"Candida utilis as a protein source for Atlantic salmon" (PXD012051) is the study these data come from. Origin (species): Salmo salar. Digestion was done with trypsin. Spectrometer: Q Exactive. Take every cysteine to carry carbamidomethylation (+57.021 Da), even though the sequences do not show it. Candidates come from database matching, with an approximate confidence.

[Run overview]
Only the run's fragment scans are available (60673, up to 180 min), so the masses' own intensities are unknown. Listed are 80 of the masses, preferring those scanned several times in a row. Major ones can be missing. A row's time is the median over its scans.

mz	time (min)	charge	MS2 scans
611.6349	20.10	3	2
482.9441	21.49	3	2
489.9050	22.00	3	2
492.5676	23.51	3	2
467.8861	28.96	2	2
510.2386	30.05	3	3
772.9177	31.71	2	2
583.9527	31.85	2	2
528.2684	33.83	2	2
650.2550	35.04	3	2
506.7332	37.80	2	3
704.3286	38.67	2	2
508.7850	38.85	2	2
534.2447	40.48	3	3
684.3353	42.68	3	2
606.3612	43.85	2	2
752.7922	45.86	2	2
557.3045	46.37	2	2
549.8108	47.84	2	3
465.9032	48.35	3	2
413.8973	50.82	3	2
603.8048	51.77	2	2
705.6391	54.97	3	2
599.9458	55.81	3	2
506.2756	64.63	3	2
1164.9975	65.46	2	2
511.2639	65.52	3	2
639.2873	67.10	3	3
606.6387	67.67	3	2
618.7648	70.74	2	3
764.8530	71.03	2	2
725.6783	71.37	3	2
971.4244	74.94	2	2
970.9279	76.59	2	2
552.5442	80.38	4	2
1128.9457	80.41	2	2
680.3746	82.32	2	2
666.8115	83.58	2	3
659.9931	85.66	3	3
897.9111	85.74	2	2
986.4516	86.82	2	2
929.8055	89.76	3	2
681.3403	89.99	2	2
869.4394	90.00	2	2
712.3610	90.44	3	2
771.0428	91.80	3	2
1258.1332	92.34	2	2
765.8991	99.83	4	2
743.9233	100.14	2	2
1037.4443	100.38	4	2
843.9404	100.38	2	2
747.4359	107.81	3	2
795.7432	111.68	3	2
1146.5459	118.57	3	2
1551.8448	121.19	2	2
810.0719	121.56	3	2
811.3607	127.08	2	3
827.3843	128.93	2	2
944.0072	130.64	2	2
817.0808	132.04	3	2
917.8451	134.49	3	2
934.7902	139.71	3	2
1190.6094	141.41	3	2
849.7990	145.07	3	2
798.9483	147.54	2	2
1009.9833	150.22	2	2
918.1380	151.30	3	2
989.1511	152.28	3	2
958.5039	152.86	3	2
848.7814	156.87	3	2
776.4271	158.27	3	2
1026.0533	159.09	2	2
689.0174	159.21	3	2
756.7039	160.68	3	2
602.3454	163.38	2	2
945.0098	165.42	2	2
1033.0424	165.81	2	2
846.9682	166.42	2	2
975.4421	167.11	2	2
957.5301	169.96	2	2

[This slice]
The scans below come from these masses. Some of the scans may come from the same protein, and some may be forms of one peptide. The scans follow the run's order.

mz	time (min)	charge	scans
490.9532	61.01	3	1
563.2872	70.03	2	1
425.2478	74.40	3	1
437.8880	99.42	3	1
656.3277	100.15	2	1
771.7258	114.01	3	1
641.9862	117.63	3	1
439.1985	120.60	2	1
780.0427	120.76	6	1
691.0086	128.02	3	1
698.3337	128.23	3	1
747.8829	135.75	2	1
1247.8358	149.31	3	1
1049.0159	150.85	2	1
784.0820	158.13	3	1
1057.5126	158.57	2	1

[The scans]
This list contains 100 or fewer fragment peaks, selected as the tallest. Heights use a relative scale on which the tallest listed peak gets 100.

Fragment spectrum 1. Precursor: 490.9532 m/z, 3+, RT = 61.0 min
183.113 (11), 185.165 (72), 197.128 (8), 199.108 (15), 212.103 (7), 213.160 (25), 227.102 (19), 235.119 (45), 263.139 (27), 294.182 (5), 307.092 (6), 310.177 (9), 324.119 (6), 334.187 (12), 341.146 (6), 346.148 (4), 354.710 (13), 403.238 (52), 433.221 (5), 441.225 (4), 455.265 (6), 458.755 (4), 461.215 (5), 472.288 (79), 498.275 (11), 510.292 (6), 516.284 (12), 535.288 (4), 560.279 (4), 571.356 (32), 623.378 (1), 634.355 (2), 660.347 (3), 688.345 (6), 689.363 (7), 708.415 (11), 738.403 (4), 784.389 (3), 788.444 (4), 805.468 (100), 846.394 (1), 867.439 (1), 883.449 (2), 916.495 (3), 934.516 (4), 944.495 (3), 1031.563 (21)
Explained peaks: a2 at 185.165, int VP at 197.128, int PE-CO at 199.108, int NP at 212.103, b2 at 213.160, int PE at 227.102, int PH at 235.119, int PHV at 334.187, int NPE at 341.146, y6++ at 354.710, y7++ at 403.238, y4-NH3 at 455.265, y8-H2O++ at 458.755, int PEPH at 461.215, y4 at 472.288, y9++ at 516.284, int PEPHV at 560.279, y5 at 571.356, y6 at 708.415, y7-NH3 at 788.444, y7 at 805.468, y8-H2O at 916.495, y8 at 934.516, y9 at 1031.563
Top hit: VILNPEPHVPLSR
Match confidence: very high
Runners-up: -

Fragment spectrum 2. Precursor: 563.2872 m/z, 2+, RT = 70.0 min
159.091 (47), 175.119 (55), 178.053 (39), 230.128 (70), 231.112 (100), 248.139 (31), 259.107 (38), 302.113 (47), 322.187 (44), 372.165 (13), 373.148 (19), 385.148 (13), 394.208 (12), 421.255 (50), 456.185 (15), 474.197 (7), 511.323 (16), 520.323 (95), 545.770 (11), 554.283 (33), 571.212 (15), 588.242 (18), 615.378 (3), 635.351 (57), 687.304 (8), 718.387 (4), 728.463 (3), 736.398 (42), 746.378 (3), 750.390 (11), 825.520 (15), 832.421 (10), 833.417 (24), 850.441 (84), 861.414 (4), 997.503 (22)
Explained peaks: y1 at 175.119, a2 at 248.139, b2-NH3 at 259.107, y2 at 322.187, b3-H2O at 372.165, b3-NH3 at 373.148, y3 at 421.255, b4-NH3 at 474.197, y4 at 520.323, p-H2O++ at 554.283, b5-H2O at 588.242, y5 at 635.351, b6-H2O at 687.304, y6-H2O at 718.387, y6 at 736.398, y7-NH3 at 833.417, y7 at 850.441, y8 at 997.503
Top hit: QFNTDVVFR
Match confidence: very high
Runners-up: -

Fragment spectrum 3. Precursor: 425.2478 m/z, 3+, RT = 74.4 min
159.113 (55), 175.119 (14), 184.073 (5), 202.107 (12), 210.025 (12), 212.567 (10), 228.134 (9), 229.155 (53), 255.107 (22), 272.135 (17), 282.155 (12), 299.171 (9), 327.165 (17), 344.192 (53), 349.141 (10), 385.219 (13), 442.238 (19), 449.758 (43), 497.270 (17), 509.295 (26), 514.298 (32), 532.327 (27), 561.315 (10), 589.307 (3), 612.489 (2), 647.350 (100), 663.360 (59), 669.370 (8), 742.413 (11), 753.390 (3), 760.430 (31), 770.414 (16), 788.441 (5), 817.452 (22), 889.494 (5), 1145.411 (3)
Explained peaks: int NL at 228.134, y2 at 229.155, int DR at 272.135, b3-NH3 at 327.165, b3 at 344.192, int LDR at 385.219, int GLDR at 442.238, b8++ at 449.758, b5-NH3 at 497.270, b5 at 514.298, y4 at 532.327, y5 at 647.350, b7 at 742.413, y6 at 760.430, y7 at 817.452
Top hit: KTNLGLDRFPI
Match confidence: very high
Runners-up: -

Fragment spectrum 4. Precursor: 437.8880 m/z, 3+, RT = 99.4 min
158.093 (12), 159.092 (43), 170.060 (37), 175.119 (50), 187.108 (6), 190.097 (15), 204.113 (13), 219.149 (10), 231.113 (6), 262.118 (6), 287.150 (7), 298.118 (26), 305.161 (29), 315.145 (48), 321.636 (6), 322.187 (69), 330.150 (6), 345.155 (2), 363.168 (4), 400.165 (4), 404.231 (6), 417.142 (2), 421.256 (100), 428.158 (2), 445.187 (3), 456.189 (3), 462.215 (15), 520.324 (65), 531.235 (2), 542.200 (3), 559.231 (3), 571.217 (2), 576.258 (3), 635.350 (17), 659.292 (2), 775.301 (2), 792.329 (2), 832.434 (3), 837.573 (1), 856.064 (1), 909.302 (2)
Relative to scan 2, this peptide measures about 186.08 Da heavier. Recurring here: scan 2's y1, y2, y3, y4 and y5.
Explained peaks: y1-NH3 at 158.093, immonium W at 159.092, y1 at 175.119, int FN at 262.118, a2 at 287.150, b2-NH3 at 298.118, y2-NH3 at 305.161, b2 at 315.145, y2 at 322.187, int FNT-H2O at 345.155, int FNT at 363.168, y3-NH3 at 404.231, y3 at 421.256, b3-NH3 at 445.187, b3 at 462.215, y4 at 520.324, b4-NH3 at 559.231, b4 at 576.258, y5 at 635.350, b5-H2O at 659.292, b6-NH3 at 775.301, b6 at 792.329, y7-H2O at 832.434
Top hit: WQFNTDVVFR
Match confidence: very high
Runners-up: -

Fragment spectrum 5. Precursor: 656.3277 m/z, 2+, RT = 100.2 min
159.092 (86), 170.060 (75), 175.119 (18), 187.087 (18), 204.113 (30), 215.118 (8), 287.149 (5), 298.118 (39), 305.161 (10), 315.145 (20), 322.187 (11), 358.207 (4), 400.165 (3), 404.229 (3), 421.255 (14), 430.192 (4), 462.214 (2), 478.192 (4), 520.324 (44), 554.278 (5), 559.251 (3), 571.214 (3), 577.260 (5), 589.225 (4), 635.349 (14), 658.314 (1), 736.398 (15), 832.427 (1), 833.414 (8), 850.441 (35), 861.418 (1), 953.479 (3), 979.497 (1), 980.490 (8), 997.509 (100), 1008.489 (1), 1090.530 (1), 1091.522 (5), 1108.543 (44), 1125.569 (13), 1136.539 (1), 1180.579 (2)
The same neutral mass as scan 4, at another charge. Recurring here: scan 4's b2, b3, y1, y2, y3, y4 and y5.
Explained peaks: immonium W at 159.092, y1 at 175.119, a2 at 287.149, b2-NH3 at 298.118, y2-NH3 at 305.161, b2 at 315.145, y2 at 322.187, y3-NH3 at 404.229, y3 at 421.255, int NTDV at 430.192, b3 at 462.214, int FNTD at 478.192, y4 at 520.324, y9-H2O++ at 554.278, y5 at 635.349, y6 at 736.398, y7-H2O at 832.427, y7-NH3 at 833.414, y7 at 850.441, y8-H2O at 979.497, y8-NH3 at 980.490, y8 at 997.509, y9-NH3 at 1108.543, y9 at 1125.569
Top hit: WQFNTDVVFR
Match confidence: very high
Runners-up: -

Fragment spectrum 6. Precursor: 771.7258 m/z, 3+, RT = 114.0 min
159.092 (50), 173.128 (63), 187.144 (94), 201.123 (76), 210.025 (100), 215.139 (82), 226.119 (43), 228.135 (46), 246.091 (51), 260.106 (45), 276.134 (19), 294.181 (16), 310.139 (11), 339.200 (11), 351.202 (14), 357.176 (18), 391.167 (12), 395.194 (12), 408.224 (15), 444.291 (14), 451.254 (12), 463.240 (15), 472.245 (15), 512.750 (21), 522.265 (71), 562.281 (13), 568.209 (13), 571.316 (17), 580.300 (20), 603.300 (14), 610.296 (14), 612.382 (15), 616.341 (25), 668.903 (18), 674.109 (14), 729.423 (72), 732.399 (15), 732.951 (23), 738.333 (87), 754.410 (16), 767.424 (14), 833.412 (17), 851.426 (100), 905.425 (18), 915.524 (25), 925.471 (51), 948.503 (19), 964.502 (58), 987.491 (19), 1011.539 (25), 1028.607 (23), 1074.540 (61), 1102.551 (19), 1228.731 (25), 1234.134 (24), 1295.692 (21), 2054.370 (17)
Explained peaks: a2 at 187.144, b2 at 215.139, y2 at 294.181, y6-H2O++ at 310.139, y3 at 351.202, y4 at 408.224, b9-H2O++ at 463.240, b9++ at 472.245, y5 at 522.265, y7 at 738.333, y8-H2O at 833.412, y8 at 851.426, b9-H2O at 925.471, y9 at 964.502, b10 at 1074.540
Top hit: TLMKPAEATMFQILTDNGGFK
Match confidence: very high
Runners-up: -

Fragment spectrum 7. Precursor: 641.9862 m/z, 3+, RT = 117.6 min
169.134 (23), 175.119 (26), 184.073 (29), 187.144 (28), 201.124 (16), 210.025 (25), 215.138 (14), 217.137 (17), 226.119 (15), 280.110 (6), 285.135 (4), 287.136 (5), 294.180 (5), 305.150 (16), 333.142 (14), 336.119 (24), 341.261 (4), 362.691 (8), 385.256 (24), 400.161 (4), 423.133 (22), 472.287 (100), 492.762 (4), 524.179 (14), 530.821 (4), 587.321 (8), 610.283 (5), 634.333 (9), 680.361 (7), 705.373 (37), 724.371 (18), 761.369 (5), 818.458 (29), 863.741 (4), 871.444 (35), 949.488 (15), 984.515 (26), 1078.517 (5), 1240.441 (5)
Explained peaks: y1 at 175.119, y6++ at 362.691, int FHD at 400.161, int CFD at 423.133, y4 at 472.287, y8++ at 492.762, int TCFD at 524.179, y5 at 587.321, y11++ at 680.361, y6 at 724.371, y7 at 871.444, y8 at 984.515
Top hit: GVFTCFDILFHDPTVR
Match confidence: high
Runners-up: -

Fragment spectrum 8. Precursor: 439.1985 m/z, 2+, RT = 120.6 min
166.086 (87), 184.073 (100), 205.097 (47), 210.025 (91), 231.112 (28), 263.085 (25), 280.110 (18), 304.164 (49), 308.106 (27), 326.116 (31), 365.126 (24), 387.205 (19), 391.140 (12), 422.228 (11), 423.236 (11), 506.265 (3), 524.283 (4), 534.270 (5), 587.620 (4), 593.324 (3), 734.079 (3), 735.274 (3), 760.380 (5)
Explained peaks: y1 at 166.086, b2 at 205.097, b3 at 304.164, y2-H2O at 308.106, y2 at 326.116, b5-H2O at 534.270
Top hit: FGVFTCF
Match confidence: high
Runners-up: -

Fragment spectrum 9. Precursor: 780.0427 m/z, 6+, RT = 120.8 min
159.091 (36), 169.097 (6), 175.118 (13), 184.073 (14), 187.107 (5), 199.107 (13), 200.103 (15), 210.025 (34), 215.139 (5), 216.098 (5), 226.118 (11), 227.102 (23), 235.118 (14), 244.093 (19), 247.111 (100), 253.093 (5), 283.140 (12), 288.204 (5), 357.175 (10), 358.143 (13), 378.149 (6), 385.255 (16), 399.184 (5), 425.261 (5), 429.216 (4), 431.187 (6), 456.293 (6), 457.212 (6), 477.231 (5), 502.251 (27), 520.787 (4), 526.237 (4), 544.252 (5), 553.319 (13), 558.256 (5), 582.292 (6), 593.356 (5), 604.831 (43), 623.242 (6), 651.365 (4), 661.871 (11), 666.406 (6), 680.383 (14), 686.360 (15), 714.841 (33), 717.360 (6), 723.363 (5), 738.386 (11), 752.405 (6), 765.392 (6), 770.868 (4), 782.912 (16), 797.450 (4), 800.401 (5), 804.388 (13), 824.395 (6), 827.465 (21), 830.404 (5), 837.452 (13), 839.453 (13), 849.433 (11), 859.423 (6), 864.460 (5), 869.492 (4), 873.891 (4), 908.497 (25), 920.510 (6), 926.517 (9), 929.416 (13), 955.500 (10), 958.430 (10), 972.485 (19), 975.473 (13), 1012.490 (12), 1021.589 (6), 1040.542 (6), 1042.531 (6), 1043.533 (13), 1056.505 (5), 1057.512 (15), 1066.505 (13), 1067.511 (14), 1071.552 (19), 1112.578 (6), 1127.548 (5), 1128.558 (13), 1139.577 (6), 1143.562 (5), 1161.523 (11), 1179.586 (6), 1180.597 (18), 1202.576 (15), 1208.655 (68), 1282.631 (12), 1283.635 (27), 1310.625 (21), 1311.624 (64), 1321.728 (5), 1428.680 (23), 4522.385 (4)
Explained peaks: -
Top hit: no peptide assigned

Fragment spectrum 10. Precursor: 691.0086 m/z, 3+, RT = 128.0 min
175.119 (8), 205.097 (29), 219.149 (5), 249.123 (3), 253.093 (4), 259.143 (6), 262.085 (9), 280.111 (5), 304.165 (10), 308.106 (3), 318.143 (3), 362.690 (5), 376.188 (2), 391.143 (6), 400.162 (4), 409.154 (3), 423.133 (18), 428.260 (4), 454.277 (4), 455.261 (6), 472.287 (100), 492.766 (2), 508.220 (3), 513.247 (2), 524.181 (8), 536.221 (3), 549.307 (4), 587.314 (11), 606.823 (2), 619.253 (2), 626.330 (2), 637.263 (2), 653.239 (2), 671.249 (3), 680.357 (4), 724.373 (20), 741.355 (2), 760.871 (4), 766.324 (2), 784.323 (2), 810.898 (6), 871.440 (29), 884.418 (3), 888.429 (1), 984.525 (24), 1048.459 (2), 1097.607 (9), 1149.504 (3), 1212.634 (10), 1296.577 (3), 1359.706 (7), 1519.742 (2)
Relative to scan 7, this peptide measures about 147.07 Da heavier. Shared peaks include scan 7's y4, y5, y6, y6++, y7, y8, y8++ and y11++.
Explained peaks: y1 at 175.119, b2 at 205.097, int FT at 249.123, int HD at 253.093, int TC at 262.085, int CF-CO at 280.111, b3 at 304.165, int CF at 308.106, y6++ at 362.690, int FDI at 376.188, int FTC-H2O at 391.143, int FHD at 400.162, int FTC at 409.154, int CFD at 423.133, y4-H2O at 454.277, y4-NH3 at 455.261, y4 at 472.287, y8++ at 492.766, int VFTC at 508.220, int LFHD at 513.247, int TCFD at 524.181, y9++ at 549.307, y5 at 587.314, y10++ at 606.823, y11++ at 680.357, y6 at 724.373, y13++ at 810.898, y7 at 871.440, y8 at 984.525, y9 at 1097.607, y10 at 1212.634, y11 at 1359.706, y12 at 1519.742
Top hit: FGVFTCFDILFHDPTVR
Match confidence: very high
Runners-up: -

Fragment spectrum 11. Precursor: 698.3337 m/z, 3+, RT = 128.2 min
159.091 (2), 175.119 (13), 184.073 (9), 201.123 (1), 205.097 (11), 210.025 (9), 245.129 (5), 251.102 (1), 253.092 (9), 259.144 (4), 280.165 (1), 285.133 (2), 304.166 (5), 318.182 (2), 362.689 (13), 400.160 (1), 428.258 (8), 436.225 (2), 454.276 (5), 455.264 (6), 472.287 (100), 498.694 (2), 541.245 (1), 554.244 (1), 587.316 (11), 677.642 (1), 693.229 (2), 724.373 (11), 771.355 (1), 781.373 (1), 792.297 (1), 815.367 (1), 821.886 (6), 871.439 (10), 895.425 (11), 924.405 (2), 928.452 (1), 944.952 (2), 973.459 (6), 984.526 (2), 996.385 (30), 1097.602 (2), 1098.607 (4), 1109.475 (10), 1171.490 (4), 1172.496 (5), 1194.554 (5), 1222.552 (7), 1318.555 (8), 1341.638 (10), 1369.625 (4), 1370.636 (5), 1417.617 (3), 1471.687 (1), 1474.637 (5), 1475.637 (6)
Relative to scan 10, the neutral mass is about 21.98 Da heavier. Shared peaks include that scan's y1, y4, y5, y6, y6++, y7, y8 and y9. Moved by the same mass, divided by the ion's charge: that scan's y13++ to 821.886.
Explained peaks: y1 at 175.119, int TV at 201.123, b2 at 205.097, int HD at 253.092, int FH at 285.133, b3 at 304.166, y6++ at 362.689, int FHD at 400.160, y7++ at 436.225, y4-H2O at 454.276, y4-NH3 at 455.264, y4 at 472.287, y5 at 587.316, y6 at 724.373, y12++ at 771.355, y13++ at 821.886, y7 at 871.439, y14++ at 895.425, y15++ at 944.952, y16++ at 973.459, y8 at 984.526, b8 at 996.385, y9 at 1097.602, b9 at 1109.475, a10 at 1194.554, b10 at 1222.552, a11 at 1341.638, b11 at 1369.625, b11 isotope at 1370.636
Top hit: FGVFTCFDILFHDPTVR + a sodium ion in place of a proton (+21.982 Da) (site open)
Match confidence: high
Runners-up: -

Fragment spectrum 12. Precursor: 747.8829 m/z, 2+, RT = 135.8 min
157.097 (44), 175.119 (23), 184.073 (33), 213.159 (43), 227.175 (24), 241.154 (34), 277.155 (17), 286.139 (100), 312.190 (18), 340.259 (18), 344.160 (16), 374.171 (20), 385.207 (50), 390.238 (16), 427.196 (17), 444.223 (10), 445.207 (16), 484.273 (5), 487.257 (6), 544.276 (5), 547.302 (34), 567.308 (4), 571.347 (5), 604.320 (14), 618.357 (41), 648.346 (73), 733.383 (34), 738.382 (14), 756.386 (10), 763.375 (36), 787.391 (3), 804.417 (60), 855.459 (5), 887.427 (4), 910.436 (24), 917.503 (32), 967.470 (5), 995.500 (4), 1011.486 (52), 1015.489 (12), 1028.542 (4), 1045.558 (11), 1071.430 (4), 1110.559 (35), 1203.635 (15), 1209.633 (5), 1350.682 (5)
Explained peaks: b1 at 157.097, y1 at 175.119, b2 at 286.139, b3 at 385.207, b4 at 484.273, y5 at 547.302, b5-H2O at 567.308, y6 at 648.346, y7 at 763.375, y8 at 910.436, y9 at 1011.486, y10 at 1110.559, y11 at 1209.633
Top hit: (+43.01)-LEVVTFDTPFAGR
Match confidence: high
Runners-up: -

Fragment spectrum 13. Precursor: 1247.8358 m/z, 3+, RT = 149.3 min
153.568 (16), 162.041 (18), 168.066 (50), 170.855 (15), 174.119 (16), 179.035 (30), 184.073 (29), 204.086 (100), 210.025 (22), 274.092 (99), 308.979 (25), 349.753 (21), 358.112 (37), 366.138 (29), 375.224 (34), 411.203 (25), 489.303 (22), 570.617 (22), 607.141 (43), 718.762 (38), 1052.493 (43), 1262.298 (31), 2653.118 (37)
Explained peaks: -
Top hit: none found

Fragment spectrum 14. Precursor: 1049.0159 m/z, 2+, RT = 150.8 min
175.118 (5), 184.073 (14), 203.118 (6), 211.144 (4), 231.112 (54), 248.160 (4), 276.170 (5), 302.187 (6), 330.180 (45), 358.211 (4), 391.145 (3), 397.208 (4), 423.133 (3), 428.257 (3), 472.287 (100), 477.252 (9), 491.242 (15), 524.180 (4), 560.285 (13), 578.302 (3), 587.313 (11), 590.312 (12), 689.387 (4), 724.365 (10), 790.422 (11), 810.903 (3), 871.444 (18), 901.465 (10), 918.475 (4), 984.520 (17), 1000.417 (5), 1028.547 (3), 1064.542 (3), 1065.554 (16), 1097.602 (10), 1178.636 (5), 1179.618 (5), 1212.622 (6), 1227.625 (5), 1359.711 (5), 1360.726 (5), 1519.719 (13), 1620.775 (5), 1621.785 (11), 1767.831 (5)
Relative to scan 10, the neutral mass is about 26.01 Da heavier. The peaks in common include scan 10's y6, y7, y8, y9, y10, y11, y12 and y13++. Moved by the same mass: that scan's b2 to 231.112, b3 to 330.180.
Explained peaks: y1 at 175.118, a2 at 203.118, b2 at 231.112, a3 at 302.187, b3 at 330.180, y3-NH3 at 358.211, int CFD at 423.133, y4 at 472.287, b4 at 477.252, int TCFD at 524.180, b5-H2O at 560.285, b5 at 578.302, y5 at 587.313, y6 at 724.365, y13++ at 810.903, y7 at 871.444, y8 at 984.520, b8 at 1000.417, y9 at 1097.602, y10 at 1212.622, y11 at 1359.711, y12 at 1519.719, y13 at 1620.775, y14 at 1767.831
Top hit: (+26.02)-FGVFTCFDILFHDPTVR
Match confidence: high
Runners-up: -

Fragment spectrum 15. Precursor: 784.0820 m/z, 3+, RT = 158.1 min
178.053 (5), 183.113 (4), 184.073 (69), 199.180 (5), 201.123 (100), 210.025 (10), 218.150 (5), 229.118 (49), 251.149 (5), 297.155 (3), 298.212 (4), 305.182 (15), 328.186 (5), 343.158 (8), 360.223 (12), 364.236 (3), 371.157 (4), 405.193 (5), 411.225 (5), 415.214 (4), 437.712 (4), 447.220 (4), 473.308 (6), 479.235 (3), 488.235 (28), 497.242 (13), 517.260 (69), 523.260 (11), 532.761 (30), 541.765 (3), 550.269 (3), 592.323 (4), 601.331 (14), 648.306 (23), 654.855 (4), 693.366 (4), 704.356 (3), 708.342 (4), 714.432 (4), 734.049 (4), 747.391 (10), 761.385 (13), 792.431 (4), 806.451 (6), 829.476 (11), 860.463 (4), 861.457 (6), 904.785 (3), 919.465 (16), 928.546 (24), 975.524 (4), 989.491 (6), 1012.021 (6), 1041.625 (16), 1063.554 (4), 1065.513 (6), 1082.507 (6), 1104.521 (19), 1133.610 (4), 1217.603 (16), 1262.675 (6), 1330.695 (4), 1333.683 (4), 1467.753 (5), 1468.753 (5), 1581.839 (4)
Explained peaks: a2 at 201.123, y2 at 218.150, b2 at 229.118, int IH at 251.149, y3 at 305.182, b3 at 328.186, int IHL at 364.236, int PDSA at 371.157, b4-H2O at 411.225, y5 at 517.260, y6 at 648.306, y7 at 761.385, y8 at 860.463, y9 at 989.491, y19++ at 1012.021, y10 at 1104.521, b11 at 1133.610, y11 at 1217.603, y12 at 1330.695, y13 at 1467.753, y13 isotope at 1468.753
Top hit: DIVTANGVIHLIDEVLMPDSAK
Match confidence: very high
Runners-up: -

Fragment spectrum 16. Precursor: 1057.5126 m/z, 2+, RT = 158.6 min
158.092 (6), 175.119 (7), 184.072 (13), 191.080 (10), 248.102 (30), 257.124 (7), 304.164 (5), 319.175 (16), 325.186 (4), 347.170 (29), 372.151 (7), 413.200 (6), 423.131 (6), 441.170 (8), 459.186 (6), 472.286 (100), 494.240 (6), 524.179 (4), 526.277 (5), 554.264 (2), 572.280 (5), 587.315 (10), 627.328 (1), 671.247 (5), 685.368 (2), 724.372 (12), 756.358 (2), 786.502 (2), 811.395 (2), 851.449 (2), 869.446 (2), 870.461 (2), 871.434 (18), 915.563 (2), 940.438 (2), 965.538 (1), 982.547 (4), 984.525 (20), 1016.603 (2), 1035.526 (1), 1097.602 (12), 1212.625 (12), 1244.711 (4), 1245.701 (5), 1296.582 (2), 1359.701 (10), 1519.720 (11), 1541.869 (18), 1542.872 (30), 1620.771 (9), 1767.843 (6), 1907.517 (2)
Against scan 10, this peptide measures about 43.01 Da heavier. The peaks in common include that scan's y5, y6, y7, y8, y9, y10, y11 and y12. Moved by the same mass: scan 10's b2 to 248.102, b3 to 347.170.
Explained peaks: y1-NH3 at 158.092, y1 at 175.119, b1 at 191.080, b2 at 248.102, int GVF at 304.164, a3 at 319.175, b3 at 347.170, int DPTV at 413.200, int CFD at 423.131, y4 at 472.286, b4 at 494.240, int TCFD at 524.179, y5 at 587.315, y6 at 724.372, y7 at 871.434, y8 at 984.525, y9 at 1097.602, y10 at 1212.625, y11 at 1359.701, y12 at 1519.720, y13 at 1620.771, y14 at 1767.843
Top hit: (+43.01)-FGVFTCFDILFHDPTVR
Match confidence: high
Runners-up: -

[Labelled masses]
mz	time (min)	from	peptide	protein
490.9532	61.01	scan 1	VILNPEPHVPLSR	Biotinidase (A0A1S3M651)
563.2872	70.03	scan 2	QFNTDVVFR	Biotinidase (A0A1S3M651)
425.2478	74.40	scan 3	KTNLGLDRFPI	si:ch211-284e20.8
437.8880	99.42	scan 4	WQFNTDVVFR	Biotinidase (A0A1S3M651)
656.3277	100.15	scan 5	WQFNTDVVFR	Biotinidase (A0A1S3M651)
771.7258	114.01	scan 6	TLMKPAEATMFQILTDNGGFK	Periostin isoform X1 (A0A1S3T049)
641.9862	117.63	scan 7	GVFTCFDILFHDPTVR	Biotinidase (A0A1S3M651)
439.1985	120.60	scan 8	FGVFTCF	Biotinidase (A0A1S3M651)
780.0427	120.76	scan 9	unlabelled	-
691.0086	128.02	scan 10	FGVFTCFDILFHDPTVR	Biotinidase (A0A1S3M651)
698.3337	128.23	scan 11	FGVFTCFDILFHDPTVR, carrying a sodium ion in place of a proton (+21.982 Da) at an undetermined site	Biotinidase (A0A1S3M651)
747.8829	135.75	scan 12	(+43.01)-LEVVTFDTPFAGR	Biotinidase (A0A1S3M651)
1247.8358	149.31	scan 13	unlabelled	-
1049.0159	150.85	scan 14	(+26.02)-FGVFTCFDILFHDPTVR	Biotinidase (A0A1S3M651)
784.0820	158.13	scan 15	DIVTANGVIHLIDEVLMPDSAK	Periostin isoform X1 (A0A1S3T049)
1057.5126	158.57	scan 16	(+43.01)-FGVFTCFDILFHDPTVR	Biotinidase (A0A1S3M651)

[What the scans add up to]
- Scans 1, 2, 4, 5, 7, 8, 10, 11, 12, 14 and 16: 7 peptides of Biotinidase (LOC106570600, A0A1S3M651). These scans cover residues 46-58, 172-181 and 207-236 of its 612 residues.
- Scans 6 and 15: 2 peptides of Periostin isoform X1 (LOC106612876, A0A1S3T049). These scans cover residues 354-375 and 494-514 of its 825 residues.